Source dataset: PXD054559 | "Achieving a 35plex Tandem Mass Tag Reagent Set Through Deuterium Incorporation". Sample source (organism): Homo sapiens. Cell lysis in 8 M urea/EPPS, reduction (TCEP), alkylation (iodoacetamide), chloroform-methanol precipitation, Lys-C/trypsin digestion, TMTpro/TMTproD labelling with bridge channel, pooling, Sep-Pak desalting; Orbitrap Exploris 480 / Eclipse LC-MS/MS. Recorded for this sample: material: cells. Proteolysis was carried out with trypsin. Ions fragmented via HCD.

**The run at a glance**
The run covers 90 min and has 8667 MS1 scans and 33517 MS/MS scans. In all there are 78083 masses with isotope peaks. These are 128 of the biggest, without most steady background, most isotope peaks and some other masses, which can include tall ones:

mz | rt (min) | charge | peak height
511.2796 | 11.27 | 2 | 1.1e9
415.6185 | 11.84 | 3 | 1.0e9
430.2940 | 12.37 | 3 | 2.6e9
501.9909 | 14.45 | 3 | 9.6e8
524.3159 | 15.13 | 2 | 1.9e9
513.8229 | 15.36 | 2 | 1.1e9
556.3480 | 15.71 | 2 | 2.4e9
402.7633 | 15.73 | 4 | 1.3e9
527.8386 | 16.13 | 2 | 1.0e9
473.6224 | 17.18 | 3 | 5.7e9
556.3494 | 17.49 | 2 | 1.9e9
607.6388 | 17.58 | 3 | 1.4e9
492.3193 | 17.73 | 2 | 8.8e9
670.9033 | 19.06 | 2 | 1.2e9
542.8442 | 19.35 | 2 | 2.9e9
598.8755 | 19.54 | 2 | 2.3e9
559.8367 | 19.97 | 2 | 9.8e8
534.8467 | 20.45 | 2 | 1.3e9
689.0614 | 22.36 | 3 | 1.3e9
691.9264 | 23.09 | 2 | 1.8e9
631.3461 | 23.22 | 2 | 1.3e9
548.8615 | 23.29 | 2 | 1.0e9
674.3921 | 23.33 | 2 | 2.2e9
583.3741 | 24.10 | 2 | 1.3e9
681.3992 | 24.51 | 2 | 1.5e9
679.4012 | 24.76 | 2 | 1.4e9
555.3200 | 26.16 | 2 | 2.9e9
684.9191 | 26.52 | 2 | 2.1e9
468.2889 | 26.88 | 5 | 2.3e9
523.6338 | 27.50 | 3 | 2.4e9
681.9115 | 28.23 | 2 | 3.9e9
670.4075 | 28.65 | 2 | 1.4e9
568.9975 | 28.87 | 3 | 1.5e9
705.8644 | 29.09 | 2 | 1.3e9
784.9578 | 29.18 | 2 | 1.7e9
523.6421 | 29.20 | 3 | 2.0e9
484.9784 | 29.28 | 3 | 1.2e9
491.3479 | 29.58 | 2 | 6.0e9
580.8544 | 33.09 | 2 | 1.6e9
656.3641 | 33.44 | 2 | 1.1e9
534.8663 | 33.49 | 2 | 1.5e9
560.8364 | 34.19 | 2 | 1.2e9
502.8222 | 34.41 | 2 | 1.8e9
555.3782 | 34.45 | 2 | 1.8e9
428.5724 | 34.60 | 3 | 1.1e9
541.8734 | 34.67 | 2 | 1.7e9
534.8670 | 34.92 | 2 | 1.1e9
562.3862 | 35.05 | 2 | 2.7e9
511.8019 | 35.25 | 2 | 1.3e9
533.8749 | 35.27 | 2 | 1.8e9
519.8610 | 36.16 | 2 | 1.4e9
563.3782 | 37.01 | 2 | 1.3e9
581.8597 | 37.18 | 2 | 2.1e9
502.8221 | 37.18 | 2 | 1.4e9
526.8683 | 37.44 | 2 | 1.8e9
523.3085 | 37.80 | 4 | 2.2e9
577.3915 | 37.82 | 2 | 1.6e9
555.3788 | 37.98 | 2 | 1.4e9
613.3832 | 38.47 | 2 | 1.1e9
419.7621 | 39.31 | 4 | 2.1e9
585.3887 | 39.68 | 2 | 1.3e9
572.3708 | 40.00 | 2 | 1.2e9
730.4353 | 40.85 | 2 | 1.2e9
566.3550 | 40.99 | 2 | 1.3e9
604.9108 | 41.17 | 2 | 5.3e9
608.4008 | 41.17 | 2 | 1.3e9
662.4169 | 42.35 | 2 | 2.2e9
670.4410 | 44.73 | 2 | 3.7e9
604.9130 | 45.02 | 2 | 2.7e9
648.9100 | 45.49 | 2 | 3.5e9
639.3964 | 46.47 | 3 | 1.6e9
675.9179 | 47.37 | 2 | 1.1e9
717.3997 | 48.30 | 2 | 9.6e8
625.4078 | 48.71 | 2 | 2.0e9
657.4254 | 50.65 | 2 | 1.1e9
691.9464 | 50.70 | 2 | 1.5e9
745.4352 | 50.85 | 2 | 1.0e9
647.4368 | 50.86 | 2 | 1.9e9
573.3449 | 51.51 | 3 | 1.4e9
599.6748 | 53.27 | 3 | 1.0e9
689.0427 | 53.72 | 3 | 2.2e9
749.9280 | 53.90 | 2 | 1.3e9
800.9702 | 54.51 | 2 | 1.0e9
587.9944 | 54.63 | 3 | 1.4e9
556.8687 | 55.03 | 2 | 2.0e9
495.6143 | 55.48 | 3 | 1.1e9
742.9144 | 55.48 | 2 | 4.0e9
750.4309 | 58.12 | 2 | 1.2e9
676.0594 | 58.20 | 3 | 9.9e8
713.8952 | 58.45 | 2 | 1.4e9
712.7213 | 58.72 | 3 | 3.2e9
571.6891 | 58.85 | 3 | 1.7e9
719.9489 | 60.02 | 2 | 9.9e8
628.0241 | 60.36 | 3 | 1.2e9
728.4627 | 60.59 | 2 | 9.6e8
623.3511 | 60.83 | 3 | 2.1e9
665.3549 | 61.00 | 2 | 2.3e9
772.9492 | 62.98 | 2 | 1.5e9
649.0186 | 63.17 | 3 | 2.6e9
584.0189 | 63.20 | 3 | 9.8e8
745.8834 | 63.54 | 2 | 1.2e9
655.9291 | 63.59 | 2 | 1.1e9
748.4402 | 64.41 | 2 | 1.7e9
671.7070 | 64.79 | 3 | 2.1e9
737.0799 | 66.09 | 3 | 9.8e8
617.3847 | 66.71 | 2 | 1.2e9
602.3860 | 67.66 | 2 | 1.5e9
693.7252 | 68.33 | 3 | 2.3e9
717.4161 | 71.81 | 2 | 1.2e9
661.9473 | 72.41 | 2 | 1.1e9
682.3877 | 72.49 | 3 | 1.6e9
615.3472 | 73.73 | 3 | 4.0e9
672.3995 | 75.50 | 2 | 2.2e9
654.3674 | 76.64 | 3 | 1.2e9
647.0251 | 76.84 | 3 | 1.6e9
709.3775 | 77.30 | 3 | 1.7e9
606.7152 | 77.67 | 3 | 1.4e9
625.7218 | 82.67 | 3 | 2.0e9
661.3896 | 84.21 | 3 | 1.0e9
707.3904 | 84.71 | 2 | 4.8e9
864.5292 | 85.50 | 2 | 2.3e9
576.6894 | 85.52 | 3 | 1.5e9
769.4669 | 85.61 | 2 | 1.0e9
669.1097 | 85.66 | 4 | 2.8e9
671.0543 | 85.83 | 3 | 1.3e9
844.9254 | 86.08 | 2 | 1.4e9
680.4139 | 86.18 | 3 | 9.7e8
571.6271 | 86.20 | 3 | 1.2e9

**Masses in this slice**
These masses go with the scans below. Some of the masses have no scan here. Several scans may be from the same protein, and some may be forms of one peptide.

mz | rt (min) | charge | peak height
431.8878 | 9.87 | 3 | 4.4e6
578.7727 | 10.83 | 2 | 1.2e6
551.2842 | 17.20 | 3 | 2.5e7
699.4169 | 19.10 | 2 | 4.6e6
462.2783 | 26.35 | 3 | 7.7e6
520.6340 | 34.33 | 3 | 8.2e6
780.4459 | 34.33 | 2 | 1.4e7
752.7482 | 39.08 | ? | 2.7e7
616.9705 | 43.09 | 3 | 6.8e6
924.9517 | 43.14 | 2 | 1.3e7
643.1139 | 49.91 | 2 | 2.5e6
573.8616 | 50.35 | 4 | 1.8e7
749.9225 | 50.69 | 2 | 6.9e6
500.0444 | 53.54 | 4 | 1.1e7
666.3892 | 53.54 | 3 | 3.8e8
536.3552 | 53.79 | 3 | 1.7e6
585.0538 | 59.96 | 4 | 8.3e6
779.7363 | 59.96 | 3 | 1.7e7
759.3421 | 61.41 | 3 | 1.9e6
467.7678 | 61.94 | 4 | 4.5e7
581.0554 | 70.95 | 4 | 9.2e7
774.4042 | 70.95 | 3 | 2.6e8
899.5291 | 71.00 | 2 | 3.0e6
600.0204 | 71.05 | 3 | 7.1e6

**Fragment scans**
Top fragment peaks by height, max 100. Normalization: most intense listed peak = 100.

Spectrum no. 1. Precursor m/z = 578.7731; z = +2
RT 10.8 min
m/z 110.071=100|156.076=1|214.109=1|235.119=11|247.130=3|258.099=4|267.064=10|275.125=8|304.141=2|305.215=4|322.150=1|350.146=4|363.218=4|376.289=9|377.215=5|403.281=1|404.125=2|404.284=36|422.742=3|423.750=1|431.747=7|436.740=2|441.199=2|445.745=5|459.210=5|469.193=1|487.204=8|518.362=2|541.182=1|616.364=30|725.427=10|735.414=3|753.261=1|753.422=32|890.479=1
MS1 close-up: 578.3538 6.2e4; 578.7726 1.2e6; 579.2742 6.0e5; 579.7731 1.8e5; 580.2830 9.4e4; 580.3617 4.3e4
Ranked matches:
  [TMTpro]-VPDHHPC[Trioxidation] (0.80)
Source protein: T-complex protein 1 subunit beta (CCT2, P78371), if the peptide is right
Fragment matches:
110.071  imm. H
235.119  int HP
247.130  int HH-28
267.064  y2
275.125  int HH
305.215  tag ion
350.146  int PDH
376.289  a1
377.215  b4^2
404.125  y3
404.284  b1
436.740  b5-18^2
445.745  b5^2
487.204  int PDHH
541.182  y4
616.364  b3
725.427  a4
735.414  b4-18
753.261  y6
753.422  b4
890.479  b5

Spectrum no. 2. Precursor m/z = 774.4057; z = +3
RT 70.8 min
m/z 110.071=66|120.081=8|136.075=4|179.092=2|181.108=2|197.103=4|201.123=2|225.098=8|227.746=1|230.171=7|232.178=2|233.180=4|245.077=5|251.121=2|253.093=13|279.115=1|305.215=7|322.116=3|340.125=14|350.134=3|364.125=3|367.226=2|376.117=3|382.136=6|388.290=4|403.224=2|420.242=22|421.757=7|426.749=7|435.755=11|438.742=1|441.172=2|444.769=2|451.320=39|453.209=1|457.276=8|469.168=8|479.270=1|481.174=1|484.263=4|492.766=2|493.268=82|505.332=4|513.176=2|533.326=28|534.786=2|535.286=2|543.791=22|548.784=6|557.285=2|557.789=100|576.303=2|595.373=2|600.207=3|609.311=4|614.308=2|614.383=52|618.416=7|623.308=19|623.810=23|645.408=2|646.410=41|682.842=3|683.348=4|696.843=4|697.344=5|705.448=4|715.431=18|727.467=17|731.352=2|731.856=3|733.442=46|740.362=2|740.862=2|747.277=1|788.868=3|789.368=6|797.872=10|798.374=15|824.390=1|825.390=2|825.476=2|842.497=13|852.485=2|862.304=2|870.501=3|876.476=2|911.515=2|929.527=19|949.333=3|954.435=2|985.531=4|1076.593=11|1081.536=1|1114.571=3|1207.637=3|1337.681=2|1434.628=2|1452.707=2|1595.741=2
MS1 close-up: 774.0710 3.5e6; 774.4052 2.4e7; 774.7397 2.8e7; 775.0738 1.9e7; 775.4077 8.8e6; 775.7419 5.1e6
Ranked matches:
  [TMTpro]-DLISHDEMFSDIYK[TMTpro] (0.99)
Source protein: Translationally-controlled tumor protein (TPT1, P13693)
Fragment matches:
110.071  imm. H
120.081  imm. F
136.075  imm. Y
197.103  int SH-28
201.123  int IS
225.098  int SH
245.077  int DE
251.121  int MF-28
253.093  int HD
279.115  int MF
305.215  tag ion
322.116  int SHD-18
340.125  int SHD
350.134  int FSD
364.125  int HDE-18
376.117  int DEM
382.136  int HDE
420.242  b1
426.749  b5-18^2
435.755  b5^2
451.320  y1
453.209  int ISHD
469.168  int SHDE
481.174  int MFSD
484.263  b6-18^2
493.268  b6^2
505.332  a2
513.176  int HDEM
533.326  b2
548.784  b7-18^2
557.789  b7^2
614.308  b8-18^2
614.383  y2
618.416  a3
623.308  b8^2
623.810  b8^2 iso1
646.410  b3
696.843  b9^2
697.344  b9^2 iso1
705.448  a4
715.431  b4-18
727.467  y3
731.352  b10-18^2
733.442  b4
740.362  b10^2
740.862  b10^2 iso1
788.868  b11-18^2
789.368  b11-18^2 iso1
797.872  b11^2
798.374  b11^2 iso1
825.476  y4-17
842.497  y4
852.485  b5-18
870.501  b5
911.515  y5-18
929.527  y5
985.531  b6
1076.593  y6
1114.571  b7
1207.637  y7

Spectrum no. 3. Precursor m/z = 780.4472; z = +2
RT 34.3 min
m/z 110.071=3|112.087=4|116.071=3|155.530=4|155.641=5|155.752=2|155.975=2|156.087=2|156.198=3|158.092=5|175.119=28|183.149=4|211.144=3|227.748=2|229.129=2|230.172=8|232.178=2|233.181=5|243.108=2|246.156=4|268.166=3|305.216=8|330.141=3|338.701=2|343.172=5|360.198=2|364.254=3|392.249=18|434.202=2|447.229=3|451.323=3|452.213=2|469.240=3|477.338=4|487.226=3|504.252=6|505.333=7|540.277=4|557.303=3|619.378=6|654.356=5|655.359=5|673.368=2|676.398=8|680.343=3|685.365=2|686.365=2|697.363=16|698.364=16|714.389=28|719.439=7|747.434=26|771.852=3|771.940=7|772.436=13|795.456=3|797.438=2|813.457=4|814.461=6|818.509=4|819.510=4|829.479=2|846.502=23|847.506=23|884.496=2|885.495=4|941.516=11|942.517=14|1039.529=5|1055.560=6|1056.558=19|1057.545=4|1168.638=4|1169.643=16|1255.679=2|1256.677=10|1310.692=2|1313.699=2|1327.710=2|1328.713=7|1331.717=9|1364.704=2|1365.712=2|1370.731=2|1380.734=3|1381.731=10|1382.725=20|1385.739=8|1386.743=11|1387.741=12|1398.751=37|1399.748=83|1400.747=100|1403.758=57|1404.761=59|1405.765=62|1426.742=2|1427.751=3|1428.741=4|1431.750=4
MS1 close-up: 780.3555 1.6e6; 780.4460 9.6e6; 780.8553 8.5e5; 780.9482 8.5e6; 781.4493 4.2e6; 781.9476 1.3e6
Ranked matches:
  [TMTpro]-SLNGAVPLGSNAR (0.99)
Source protein: Activity-dependent neuroprotector homeobox protein (ADNP, Q9H2P0)
Fragment matches:
112.087  imm. R-17
158.092  y1-17
175.119  y1
229.129  y2-17
243.108  int NGA
246.156  y2
268.166  int AVP
305.216  tag ion
330.141  int GSNA
343.172  y3-17
360.198  y3
364.254  a1
392.249  b1
447.229  y4
469.240  int PLGSN
477.338  a2
487.226  y5-17
504.252  y5
505.333  b2
540.277  int PLGSNA
619.378  b3
676.398  b4
697.363  y7-17
714.389  y7
719.439  a5
747.434  b5
771.940  prec-17^2
772.436  prec-17^2 iso1
795.456  y8-18
813.457  y8
818.509  a6
829.479  b6-17
846.502  b6
847.506  b6 iso1
884.496  y9
941.516  y10
1055.560  y11
1168.638  y12

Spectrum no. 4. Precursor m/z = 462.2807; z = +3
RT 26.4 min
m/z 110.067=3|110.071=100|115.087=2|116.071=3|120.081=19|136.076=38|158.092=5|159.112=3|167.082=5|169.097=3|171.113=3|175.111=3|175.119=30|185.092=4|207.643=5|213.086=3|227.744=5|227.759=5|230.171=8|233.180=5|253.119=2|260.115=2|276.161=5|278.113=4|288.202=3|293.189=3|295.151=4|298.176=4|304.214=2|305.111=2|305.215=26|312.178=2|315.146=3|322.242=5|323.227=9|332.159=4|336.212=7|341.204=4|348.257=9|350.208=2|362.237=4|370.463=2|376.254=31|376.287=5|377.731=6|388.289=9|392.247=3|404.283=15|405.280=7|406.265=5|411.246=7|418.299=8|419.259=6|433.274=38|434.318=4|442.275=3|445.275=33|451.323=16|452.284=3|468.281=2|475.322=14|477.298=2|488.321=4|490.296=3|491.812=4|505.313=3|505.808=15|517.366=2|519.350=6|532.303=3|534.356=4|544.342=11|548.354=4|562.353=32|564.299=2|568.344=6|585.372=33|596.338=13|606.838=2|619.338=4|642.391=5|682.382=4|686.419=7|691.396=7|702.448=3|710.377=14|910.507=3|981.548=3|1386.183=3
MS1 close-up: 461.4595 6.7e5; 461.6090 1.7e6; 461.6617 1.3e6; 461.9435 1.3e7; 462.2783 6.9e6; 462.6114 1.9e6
Ranked matches:
  [TMTpro]-VASHTPSLLR (0.99)
Source protein: BH3-interacting domain death agonist (BID, P55957)
Fragment matches:
110.071  imm. H
158.092  y1-17
175.119  y1
288.202  y2
293.189  y5^2
298.176  int PSL
305.215  tag ion
341.204  b4-18^2
350.208  b4^2
376.287  a1
404.283  b1
475.322  b2
488.321  y4
534.356  a3
544.342  b3-18
562.353  b3
568.344  y5-17
585.372  y5
686.419  y6
910.507  y8
981.548  y9

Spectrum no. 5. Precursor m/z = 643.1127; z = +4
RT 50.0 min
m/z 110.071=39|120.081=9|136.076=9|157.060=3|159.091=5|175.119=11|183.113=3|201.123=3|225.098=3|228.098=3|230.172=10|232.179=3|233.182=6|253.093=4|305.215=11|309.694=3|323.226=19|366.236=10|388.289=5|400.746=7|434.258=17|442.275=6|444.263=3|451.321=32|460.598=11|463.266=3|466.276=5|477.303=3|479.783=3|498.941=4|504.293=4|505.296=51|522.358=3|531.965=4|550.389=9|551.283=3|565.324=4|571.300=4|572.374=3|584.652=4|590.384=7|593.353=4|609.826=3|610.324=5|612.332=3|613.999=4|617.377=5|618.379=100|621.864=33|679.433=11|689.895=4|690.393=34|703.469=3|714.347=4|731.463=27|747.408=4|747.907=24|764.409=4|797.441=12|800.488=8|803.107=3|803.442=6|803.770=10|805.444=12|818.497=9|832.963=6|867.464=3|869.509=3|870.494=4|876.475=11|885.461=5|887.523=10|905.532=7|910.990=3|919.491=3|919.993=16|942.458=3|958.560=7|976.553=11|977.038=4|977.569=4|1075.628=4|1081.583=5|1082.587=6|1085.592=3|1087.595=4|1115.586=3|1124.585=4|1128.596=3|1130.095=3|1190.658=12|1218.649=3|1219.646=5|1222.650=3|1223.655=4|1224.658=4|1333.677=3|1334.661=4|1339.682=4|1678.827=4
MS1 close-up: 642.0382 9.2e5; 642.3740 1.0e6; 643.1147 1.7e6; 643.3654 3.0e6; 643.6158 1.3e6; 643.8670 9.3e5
Ranked matches:
  [TMTpro]-EALLSSAVDHGSDEVK[TMTpro]FR selected as M+1 (0.90)
Source protein: T-complex protein 1 subunit beta (CCT2, P78371)
Fragment matches:
110.071  imm. H
120.081  imm. F
175.119  y1
183.113  int LS-18
201.123  int LS
225.098  int DH-28
253.093  int DH
305.215  tag ion
434.258  b1
477.303  a2
505.296  b2
590.384  a3
612.332  y8-18^2
618.379  b3
703.469  a4
731.463  b4
800.488  b5-18
818.497  b5
887.523  b6-18
905.532  b6
958.560  b7-18
1075.628  b8
1115.586  b16-17^2
1190.658  b9
1224.658  y8-17

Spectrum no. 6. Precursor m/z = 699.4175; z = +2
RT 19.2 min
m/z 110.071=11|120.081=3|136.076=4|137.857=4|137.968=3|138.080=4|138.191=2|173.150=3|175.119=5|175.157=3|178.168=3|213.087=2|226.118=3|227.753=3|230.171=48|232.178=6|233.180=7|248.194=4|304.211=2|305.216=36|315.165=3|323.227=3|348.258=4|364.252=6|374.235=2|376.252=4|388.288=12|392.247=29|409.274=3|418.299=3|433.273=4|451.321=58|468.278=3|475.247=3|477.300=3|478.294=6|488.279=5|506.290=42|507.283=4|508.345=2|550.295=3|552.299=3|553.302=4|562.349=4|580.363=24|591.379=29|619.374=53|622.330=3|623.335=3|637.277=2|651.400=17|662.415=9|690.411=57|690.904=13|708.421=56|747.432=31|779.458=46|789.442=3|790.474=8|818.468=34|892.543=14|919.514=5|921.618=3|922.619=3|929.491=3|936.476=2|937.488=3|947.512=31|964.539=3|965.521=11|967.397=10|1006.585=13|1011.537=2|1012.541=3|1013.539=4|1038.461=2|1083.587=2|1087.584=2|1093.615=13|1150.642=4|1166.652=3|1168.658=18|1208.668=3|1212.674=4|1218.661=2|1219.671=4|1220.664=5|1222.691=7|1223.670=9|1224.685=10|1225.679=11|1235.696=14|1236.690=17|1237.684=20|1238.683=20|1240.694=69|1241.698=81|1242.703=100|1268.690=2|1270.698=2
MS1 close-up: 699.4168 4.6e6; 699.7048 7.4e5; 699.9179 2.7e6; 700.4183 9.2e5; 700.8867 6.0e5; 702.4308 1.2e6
Ranked matches:
  [TMTpro]-SNLAGAEK[TMTpro] (0.99)
Source protein: Clathrin heavy chain 2 (CLTCL1, P53675)
Fragment matches:
305.216  tag ion
364.252  a1
392.247  b1
451.321  y1
478.294  a2
488.279  b2-18
506.290  b2
562.349  y2-18
580.363  y2
591.379  a3
619.374  b3
651.400  y3
662.415  a4
690.411  b4
690.904  prec-17^2
708.421  y4
747.432  b5
779.458  y5
790.474  a6
818.468  b6
892.543  y6
919.514  a7
947.512  b7
1006.585  y7

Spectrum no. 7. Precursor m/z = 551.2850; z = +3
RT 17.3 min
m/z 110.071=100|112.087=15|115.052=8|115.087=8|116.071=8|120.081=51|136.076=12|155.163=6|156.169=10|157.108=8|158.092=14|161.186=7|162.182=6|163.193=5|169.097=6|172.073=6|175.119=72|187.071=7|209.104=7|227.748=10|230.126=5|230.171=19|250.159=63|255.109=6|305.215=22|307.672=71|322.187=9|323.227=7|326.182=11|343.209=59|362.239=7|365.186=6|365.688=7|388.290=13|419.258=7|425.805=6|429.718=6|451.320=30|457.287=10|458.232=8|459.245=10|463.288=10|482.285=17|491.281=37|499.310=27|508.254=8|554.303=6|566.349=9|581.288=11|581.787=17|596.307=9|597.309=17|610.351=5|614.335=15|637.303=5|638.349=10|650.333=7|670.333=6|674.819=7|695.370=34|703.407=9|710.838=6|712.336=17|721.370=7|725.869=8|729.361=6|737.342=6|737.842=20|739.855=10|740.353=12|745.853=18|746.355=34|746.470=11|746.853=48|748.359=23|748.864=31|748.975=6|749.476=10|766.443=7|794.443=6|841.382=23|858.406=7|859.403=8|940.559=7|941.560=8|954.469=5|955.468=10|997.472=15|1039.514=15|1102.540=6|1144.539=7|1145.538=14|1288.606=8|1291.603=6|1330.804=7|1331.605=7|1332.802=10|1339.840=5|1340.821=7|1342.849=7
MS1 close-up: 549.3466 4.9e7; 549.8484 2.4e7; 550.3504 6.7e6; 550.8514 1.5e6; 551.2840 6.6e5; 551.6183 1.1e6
Ranked matches:
  [TMTpro]-GEFGVEDDRPAR (0.99)
Source protein: GRIP and coiled-coil domain-containing protein 1 (GCC1, Q96CN9)
Fragment matches:
112.087  imm. R-17
120.081  imm. F
157.108  y1-18
158.092  y1-17
169.097  int PA
175.119  y1
250.159  y4^2
305.215  tag ion
307.672  y5^2
326.182  y3-17
343.209  y3
362.239  b1
365.186  y6^2
463.288  a2
482.285  y4-17
491.281  b2
499.310  y4
581.288  y10^2
597.309  y5-17
610.351  a3
614.335  y5
638.349  b3
695.370  b4
712.336  y6-17
729.361  y6
766.443  a5
794.443  b5
841.382  y7-17
858.406  y7
997.472  y9-17
1144.539  y10-17

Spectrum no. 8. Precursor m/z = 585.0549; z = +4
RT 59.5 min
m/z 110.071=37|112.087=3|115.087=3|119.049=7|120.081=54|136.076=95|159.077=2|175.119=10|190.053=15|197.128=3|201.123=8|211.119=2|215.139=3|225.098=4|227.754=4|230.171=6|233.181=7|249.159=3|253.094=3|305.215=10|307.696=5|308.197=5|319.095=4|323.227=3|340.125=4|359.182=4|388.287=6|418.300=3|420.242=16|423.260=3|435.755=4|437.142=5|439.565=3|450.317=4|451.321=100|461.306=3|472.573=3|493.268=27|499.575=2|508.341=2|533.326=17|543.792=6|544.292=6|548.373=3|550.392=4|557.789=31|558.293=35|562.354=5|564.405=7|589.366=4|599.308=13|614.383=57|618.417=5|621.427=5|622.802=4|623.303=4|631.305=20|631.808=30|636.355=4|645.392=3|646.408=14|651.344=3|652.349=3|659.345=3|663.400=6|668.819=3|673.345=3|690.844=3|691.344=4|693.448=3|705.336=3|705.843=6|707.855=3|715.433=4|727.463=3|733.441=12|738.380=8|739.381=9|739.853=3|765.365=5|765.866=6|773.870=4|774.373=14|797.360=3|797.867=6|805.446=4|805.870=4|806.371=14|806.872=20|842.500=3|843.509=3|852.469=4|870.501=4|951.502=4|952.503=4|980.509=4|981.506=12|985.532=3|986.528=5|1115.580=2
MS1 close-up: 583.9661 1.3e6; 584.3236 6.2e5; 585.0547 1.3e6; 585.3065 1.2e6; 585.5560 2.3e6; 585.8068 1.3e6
Relative to scan 2, the neutral mass is about 16.00 Da heavier. Shared peaks include that scan's b5^2, b6, b6^2, b7^2, y1, y2, y3 and y4. Shifted by that mass, divided by the ion's charge: that scan's b8^2 to 631.305, b11^2 to 805.870.
Ranked matches:
  [TMTpro]-DLISHDEM[Oxidation]FSDIYK[TMTpro] (0.99)
Source protein: Translationally-controlled tumor protein (TPT1, P13693)
Fragment matches:
110.071  imm. H
120.081  imm. F
136.076  imm. Y
201.123  int IS
225.098  int SH
253.094  int HD
305.215  tag ion
307.696  y2^2
340.125  int SHD
420.242  b1
435.755  b5^2
451.321  y1
493.268  b6^2
533.326  b2
557.789  b7^2
558.293  b7^2 iso1
614.383  y2
618.417  a3
631.305  b8^2
631.808  b8^2 iso1
646.408  b3
715.433  b4-18
727.463  y3
733.441  b4
805.870  b11^2
842.500  y4
843.509  y4 iso1
870.501  b5
985.532  b6

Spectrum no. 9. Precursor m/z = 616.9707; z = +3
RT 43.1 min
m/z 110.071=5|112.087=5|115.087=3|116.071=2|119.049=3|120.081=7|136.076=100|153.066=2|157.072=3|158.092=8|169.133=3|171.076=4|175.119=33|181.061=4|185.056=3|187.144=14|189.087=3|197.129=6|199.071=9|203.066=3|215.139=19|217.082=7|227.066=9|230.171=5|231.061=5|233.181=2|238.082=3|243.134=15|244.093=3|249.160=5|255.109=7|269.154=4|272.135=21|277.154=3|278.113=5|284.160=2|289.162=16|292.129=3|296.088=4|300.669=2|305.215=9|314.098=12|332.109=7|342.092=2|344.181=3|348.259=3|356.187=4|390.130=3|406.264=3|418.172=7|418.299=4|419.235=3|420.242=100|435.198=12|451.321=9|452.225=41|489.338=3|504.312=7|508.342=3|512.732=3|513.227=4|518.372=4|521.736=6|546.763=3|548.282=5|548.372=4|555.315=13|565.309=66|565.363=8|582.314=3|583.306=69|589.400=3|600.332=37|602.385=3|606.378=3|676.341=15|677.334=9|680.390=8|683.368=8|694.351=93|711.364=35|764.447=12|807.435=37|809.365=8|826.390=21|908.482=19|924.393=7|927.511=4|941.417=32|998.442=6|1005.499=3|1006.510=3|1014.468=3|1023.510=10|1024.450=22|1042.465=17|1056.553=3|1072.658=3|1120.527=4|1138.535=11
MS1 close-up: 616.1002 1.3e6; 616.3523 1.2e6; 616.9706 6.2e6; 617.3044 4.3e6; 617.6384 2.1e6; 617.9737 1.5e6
Ranked matches:
  [TMTpro]-DYQDDTLELYNR (0.99)
Source protein: YLP motif-containing protein 1 (YLPM1, P49750)
Fragment matches:
112.087  imm. R-17
136.076  imm. Y
158.092  y1-17
175.119  y1
187.144  int TL-28
189.087  int DT-28
197.129  int TL-18
199.071  int DT-18
203.066  int DD-28
215.139  int TL
217.082  int DT
231.061  int DD
243.134  int LE
244.093  int QD
249.160  int LY-28
272.135  y2-17
277.154  int LY
278.113  int YN
289.162  y2
292.129  int YQ
305.215  tag ion
314.098  int DDT-18
332.109  int DDT
344.181  int TLE
420.242  b1
435.198  y3-17
452.225  y3
548.282  y4-17
555.315  a2
565.309  y4
583.306  b2
676.341  y5-18
683.368  a3
694.351  y5
711.364  b3
807.435  y6
809.365  b4-17
826.390  b4
908.482  y7
924.393  b5-17
941.417  b5
1005.499  y8-18
1006.510  y8-18 iso1
1014.468  a6
1023.510  y8
1024.450  b6-18
1042.465  b6
1120.527  y9-18
1138.535  y9

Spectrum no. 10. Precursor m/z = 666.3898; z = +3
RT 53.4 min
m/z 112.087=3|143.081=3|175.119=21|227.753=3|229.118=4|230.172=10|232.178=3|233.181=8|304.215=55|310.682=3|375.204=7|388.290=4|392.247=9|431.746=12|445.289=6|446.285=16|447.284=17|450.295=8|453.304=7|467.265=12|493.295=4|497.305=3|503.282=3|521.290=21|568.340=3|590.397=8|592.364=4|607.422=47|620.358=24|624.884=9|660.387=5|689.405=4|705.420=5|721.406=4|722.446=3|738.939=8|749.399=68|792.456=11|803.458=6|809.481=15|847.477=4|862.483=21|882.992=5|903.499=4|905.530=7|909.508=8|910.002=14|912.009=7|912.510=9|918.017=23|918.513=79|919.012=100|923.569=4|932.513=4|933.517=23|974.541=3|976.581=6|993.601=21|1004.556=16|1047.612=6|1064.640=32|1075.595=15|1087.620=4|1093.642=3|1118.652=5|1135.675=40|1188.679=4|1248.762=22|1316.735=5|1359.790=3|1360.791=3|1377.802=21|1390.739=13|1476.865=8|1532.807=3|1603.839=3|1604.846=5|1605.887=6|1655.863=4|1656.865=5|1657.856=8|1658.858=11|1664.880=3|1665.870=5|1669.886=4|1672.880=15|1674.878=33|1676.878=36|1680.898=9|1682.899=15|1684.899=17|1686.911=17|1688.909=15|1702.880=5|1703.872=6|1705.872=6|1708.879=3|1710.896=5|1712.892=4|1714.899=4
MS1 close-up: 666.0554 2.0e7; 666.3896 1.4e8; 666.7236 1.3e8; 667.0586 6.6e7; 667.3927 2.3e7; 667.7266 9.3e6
Ranked matches:
  [TMTpro]-SEVELAAALSDK[TMTpro]R (0.99)
Source protein: Lamin-B2 (LMNB2, Q03252)
Fragment matches:
112.087  imm. R-17
143.081  int AA
175.119  y1
229.118  int EV
304.215  y2^2
392.247  b1
493.295  a2
497.305  y6^2
503.282  b2-18
521.290  b2
568.340  y8^2
590.397  y2-17
592.364  a3
607.422  y2
620.358  b3
624.884  y9^2
660.387  prec-18^3
689.405  y10^2
705.420  y3-17
721.406  a4
722.446  y3
738.939  y11^2
749.399  b4
792.456  y4-17
803.458  y12^2
809.481  y4
862.483  b5
905.530  y5-17
933.517  b6
976.581  y6-17
993.601  y6
1004.556  b7
1047.612  y7-17
1064.640  y7
1075.595  b8
1118.652  y8-17
1135.675  y8
1188.679  b9
1248.762  y9
1359.790  y10-18
1360.791  y10-18 iso1
1377.802  y10
1390.739  b11
1476.865  y11

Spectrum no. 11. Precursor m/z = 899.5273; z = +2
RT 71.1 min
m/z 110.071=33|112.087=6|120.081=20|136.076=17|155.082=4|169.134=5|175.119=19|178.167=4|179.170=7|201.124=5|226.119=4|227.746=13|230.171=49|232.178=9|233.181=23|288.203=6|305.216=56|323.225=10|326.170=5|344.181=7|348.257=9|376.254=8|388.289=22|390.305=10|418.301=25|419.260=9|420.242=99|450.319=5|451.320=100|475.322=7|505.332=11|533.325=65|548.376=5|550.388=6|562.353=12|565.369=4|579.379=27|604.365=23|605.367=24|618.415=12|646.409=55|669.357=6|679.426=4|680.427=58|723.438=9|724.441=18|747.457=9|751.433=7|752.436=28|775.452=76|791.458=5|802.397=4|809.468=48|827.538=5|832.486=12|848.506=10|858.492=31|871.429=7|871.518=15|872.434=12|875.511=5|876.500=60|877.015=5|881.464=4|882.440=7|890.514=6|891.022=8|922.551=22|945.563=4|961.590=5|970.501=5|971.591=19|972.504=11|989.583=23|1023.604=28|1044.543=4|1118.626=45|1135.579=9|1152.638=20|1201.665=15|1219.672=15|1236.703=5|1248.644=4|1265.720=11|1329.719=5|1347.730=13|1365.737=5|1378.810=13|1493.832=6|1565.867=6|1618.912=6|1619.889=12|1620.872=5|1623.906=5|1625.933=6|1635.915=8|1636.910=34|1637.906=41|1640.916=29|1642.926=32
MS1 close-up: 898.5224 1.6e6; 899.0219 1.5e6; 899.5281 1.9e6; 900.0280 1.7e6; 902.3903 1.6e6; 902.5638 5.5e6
Ranked matches:
  [TMTpro]-DLLETIETQK[TMTpro] (0.99)
Source protein: GRIP and coiled-coil domain-containing protein 1 (GCC1, Q96CN9)
Fragment matches:
305.216  tag ion
326.170  int LET-18
344.181  int LET
420.242  b1
451.320  y1
505.332  a2
533.325  b2
562.353  y2-17
579.379  y2
618.415  a3
646.409  b3
680.427  y3
747.457  a4
775.452  b4
791.458  y4-18
809.468  y4
848.506  a5
858.492  b5-18
876.500  b5
890.514  prec-18^2
891.022  prec-18^2 iso1
922.551  y5
961.590  a6
989.583  b6
1023.604  y6
1118.626  b7
1152.638  y7
1201.665  b8-18
1219.672  b8
1265.720  y8
1329.719  b9-18
1347.730  b9
1378.810  y9

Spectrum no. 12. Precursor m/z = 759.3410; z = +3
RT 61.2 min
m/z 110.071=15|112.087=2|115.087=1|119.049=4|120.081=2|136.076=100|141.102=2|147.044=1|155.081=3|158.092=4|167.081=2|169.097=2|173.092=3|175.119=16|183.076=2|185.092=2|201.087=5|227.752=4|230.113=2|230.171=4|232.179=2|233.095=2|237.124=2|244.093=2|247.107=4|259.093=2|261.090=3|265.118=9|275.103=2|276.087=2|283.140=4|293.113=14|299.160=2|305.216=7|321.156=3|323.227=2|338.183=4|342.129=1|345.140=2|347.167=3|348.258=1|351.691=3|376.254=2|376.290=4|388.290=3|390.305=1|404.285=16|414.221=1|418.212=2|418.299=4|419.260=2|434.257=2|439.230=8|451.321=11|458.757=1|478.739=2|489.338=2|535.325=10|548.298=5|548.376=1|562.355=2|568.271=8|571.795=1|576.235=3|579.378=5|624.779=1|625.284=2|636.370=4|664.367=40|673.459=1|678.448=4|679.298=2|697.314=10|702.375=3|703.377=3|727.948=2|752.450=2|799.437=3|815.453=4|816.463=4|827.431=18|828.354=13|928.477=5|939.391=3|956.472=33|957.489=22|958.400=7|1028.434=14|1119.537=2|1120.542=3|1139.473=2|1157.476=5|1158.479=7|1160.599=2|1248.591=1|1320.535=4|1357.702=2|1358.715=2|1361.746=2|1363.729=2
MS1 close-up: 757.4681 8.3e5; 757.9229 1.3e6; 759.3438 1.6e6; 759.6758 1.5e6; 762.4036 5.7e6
Ranked matches:
  [TMTpro]-VMEYEYEAEMEETYR (0.99)
Source protein: YLP motif-containing protein 1 (YLPM1, P49750)
Fragment matches:
112.087  imm. R-17
136.076  imm. Y
158.092  y1-17
173.092  int EA-28
175.119  y1
183.076  int EA-18
201.087  int EA
233.095  int ME-28
237.124  int TY-28
247.107  int TY-18
259.093  int EE
261.090  int ME
265.118  int TY
275.103  int EY-18
293.113  int EY
305.216  tag ion
321.156  y2-17
338.183  y2
376.290  a1
404.285  b1
439.230  y3
535.325  b2
568.271  y4
636.370  a3
664.367  b3
679.298  y5-18
697.314  y5
799.437  a4
827.431  b4
828.354  y6
928.477  a5
939.391  y7-18
956.472  b5
1028.434  y8
1119.537  b6
1120.542  b6 iso1
1139.473  y9-18
1157.476  y9
1158.479  y9 iso1
1248.591  b7
1320.535  y10

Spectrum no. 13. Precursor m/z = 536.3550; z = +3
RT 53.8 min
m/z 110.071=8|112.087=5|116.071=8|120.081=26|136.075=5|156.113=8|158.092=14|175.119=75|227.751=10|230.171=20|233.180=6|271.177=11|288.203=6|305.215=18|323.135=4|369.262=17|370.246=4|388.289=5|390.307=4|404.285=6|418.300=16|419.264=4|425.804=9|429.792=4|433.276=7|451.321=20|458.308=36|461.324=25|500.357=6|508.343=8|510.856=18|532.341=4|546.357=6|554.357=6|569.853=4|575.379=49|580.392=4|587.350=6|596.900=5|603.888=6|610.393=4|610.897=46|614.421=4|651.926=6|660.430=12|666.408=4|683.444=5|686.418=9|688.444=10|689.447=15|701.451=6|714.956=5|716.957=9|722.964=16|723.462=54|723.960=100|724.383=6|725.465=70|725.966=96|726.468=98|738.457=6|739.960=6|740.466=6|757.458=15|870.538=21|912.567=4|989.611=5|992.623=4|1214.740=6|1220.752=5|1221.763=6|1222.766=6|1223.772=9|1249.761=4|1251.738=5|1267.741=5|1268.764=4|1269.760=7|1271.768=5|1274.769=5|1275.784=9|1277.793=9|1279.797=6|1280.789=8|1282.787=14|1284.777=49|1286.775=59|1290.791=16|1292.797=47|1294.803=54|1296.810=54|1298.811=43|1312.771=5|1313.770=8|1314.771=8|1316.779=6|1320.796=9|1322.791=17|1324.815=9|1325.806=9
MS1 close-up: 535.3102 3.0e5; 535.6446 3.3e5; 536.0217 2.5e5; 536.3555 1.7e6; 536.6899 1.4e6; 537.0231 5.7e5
Ranked matches:
  [TMTpro]-K[TMTpro]LAVEAVLR (0.99)
Source protein: T-complex protein 1 subunit beta (CCT2, P78371)
Fragment matches:
112.087  imm. R-17
158.092  y1-17
175.119  y1
271.177  y2-17
288.203  y2
305.215  tag ion
369.262  b1^2
370.246  y3-17
425.804  b2^2
458.308  y4
461.324  b3^2
510.856  b4^2
575.379  b5^2
587.350  y5
610.897  b6^2
660.430  b7^2
686.418  y6
757.458  y7
870.538  y8

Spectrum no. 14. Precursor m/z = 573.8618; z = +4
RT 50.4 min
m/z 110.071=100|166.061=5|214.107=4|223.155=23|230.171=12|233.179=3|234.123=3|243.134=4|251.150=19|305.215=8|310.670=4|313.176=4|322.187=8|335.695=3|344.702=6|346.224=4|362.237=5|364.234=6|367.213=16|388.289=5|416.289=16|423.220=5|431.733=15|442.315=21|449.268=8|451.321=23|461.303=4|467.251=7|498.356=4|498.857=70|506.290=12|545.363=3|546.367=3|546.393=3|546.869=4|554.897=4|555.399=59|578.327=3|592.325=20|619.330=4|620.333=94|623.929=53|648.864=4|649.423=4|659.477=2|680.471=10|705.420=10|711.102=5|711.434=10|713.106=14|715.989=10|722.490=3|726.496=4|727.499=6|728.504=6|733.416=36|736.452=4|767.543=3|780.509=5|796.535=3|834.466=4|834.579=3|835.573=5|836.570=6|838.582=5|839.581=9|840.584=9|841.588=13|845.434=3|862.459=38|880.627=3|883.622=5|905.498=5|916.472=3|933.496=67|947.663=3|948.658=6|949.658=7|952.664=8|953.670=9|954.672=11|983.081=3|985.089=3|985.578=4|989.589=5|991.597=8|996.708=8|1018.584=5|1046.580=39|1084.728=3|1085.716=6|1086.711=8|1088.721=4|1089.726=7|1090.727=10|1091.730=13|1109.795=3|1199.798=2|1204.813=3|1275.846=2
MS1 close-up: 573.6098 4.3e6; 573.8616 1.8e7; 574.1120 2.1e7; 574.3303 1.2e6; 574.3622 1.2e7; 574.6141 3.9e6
Ranked matches:
  [TMTpro]-GSGNLEAIHIIK[TMTpro]K[TMTpro] (0.99)
Source protein: T-complex protein 1 subunit beta (CCT2, P78371)
Fragment matches:
110.071  imm. H
223.155  int IH-28
243.134  int LE
251.150  int IH
305.215  tag ion
322.187  int AIH
362.237  b1
364.234  int IHI
416.289  y5^3
442.315  y2^2
449.268  b2
451.321  y1
498.857  y3^2
506.290  b3
546.393  int IK[TMTpro]
555.399  y4^2
592.325  b9^2
620.333  b4
623.929  y5^2
648.864  b10^2
659.477  int IIK[TMTpro]
680.471  y6^2
705.420  a5
715.989  y7^2
733.416  b5
780.509  y8^2
796.535  int HIIK[TMTpro]
834.466  a6
845.434  b6-17
862.459  b6
883.622  y2
905.498  a7
916.472  b7-17
933.496  b7
996.708  y3
1018.584  a8
1046.580  b8
1109.795  y4

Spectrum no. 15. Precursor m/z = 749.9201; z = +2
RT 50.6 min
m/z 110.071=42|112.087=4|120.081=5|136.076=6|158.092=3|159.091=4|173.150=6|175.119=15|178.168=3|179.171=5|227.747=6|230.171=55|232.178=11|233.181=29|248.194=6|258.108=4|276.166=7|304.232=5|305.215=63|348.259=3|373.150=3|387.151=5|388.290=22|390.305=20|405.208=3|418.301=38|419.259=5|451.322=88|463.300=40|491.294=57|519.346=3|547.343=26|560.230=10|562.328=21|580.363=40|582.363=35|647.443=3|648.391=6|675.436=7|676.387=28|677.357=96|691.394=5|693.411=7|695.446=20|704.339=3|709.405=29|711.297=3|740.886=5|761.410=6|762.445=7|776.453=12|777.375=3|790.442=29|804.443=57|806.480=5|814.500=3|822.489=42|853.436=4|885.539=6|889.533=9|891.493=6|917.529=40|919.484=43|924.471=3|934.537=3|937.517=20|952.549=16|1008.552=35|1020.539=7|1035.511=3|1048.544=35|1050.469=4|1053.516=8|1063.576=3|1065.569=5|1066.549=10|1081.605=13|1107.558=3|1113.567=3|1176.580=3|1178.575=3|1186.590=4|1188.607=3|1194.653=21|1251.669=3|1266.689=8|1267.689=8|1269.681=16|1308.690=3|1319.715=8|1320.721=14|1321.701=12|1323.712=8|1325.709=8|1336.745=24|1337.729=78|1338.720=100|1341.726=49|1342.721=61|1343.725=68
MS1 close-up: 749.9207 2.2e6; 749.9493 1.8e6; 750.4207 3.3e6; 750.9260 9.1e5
Ranked matches:
  [TMTpro]-WADLEEK[TMTpro] (0.90)
Source protein: YLP motif-containing protein 1 (YLPM1, P49750)
Fragment matches:
159.091  imm. W
305.215  tag ion
451.322  y1
463.300  a1
491.294  b1
562.328  b2
580.363  y2
677.357  b3
691.394  y3-18
709.405  y3
762.445  a4
790.442  b4
822.489  y4
891.493  a5
919.484  b5
937.517  y5
1008.552  y6

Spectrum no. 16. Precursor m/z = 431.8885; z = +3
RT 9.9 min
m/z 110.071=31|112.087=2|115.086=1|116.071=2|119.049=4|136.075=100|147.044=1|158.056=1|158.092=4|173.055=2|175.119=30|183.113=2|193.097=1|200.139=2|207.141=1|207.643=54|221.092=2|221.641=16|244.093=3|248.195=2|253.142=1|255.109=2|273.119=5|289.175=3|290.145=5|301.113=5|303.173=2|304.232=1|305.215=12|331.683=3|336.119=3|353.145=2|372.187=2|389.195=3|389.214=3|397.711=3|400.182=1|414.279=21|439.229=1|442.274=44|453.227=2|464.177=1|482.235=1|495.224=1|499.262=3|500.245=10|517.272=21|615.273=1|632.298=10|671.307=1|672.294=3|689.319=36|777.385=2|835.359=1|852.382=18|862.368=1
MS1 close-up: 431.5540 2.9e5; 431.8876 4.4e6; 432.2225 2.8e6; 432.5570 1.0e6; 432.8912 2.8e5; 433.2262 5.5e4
Ranked matches:
  [TMTpro]-HYGDQVDR (0.99)
Source protein: Zinc phosphodiesterase ELAC protein 2 (ELAC2, Q9BQ52)
Fragment matches:
110.071  imm. H
112.087  imm. R-17
136.075  imm. Y
158.092  y1-17
173.055  int GD
175.119  y1
193.097  int YG-28
221.092  int YG
221.641  b1^2
244.093  int DQ
273.119  y2-17
290.145  y2
301.113  int GDQ
303.173  b2^2
305.215  tag ion
331.683  b3^2
336.119  int YGD
372.187  y3-17
389.195  b4^2
389.214  y3
400.182  int GDQV
414.279  a1
442.274  b1
453.227  b5^2
464.177  int YGDQ
499.262  y4-18
500.245  y4-17
517.272  y4
615.273  y5-17
632.298  y5
671.307  y6-18
672.294  y6-17
689.319  y6
777.385  b4
835.359  y7-17
852.382  y7

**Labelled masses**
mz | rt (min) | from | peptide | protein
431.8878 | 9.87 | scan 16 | [TMTpro]-HYGDQVDR | ELAC2
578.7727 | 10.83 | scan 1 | [TMTpro]-VPDHHPC[Trioxidation] (uncertain) | CCT2, if the peptide is right
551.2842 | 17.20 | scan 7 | [TMTpro]-GEFGVEDDRPAR | GCC1
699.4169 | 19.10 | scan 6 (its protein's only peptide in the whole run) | [TMTpro]-SNLAGAEK[TMTpro] | CLTCL1 (rests on one peptide)
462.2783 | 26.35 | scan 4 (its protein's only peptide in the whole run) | [TMTpro]-VASHTPSLLR | BID (rests on one peptide)
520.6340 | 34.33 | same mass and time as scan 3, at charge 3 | [TMTpro]-SLNGAVPLGSNAR | ADNP
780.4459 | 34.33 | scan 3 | [TMTpro]-SLNGAVPLGSNAR | ADNP
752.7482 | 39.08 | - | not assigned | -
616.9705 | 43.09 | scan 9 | [TMTpro]-DYQDDTLELYNR | YLPM1
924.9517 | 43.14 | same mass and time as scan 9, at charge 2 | [TMTpro]-DYQDDTLELYNR | YLPM1
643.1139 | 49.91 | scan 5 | [TMTpro]-EALLSSAVDHGSDEVK[TMTpro]FR selected as M+1 | CCT2
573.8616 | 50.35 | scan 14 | [TMTpro]-GSGNLEAIHIIK[TMTpro]K[TMTpro] | CCT2
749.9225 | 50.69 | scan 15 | [TMTpro]-WADLEEK[TMTpro] | YLPM1
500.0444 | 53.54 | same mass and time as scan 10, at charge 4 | [TMTpro]-SEVELAAALSDK[TMTpro]R | LMNB2
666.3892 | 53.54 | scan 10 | [TMTpro]-SEVELAAALSDK[TMTpro]R | LMNB2
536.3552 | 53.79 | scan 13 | [TMTpro]-K[TMTpro]LAVEAVLR | CCT2
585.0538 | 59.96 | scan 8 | [TMTpro]-DLISHDEM[Oxidation]FSDIYK[TMTpro] | TPT1
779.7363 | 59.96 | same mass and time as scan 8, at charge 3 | [TMTpro]-DLISHDEM[Oxidation]FSDIYK[TMTpro] | TPT1
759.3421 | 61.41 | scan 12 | [TMTpro]-VMEYEYEAEMEETYR | YLPM1
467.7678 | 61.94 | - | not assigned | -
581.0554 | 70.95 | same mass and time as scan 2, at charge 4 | [TMTpro]-DLISHDEMFSDIYK[TMTpro] | TPT1
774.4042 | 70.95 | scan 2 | [TMTpro]-DLISHDEMFSDIYK[TMTpro] | TPT1
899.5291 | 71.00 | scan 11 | [TMTpro]-DLLETIETQK[TMTpro] | GCC1
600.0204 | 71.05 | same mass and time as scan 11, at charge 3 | [TMTpro]-DLLETIETQK[TMTpro] | GCC1

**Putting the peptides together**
- Scans 5, 13 and 14: 3 peptides of T-complex protein 1 subunit beta (CCT2, P78371). These scans cover residues 139-156, 181-189 and 192-204 of its 535 residues. Scan 1 may belong here too.
- Scans 7 and 11: 2 peptides of GRIP and coiled-coil domain-containing protein 1 (GCC1, Q96CN9). These scans cover residues 16-25 and 112-123 of its 775 residues.
- Scans 9, 12 and 15: 3 peptides of YLP motif-containing protein 1 (YLPM1, P49750). These scans cover residues 1233-1244, 1896-1910 and 2101-2107 of its 2146 residues.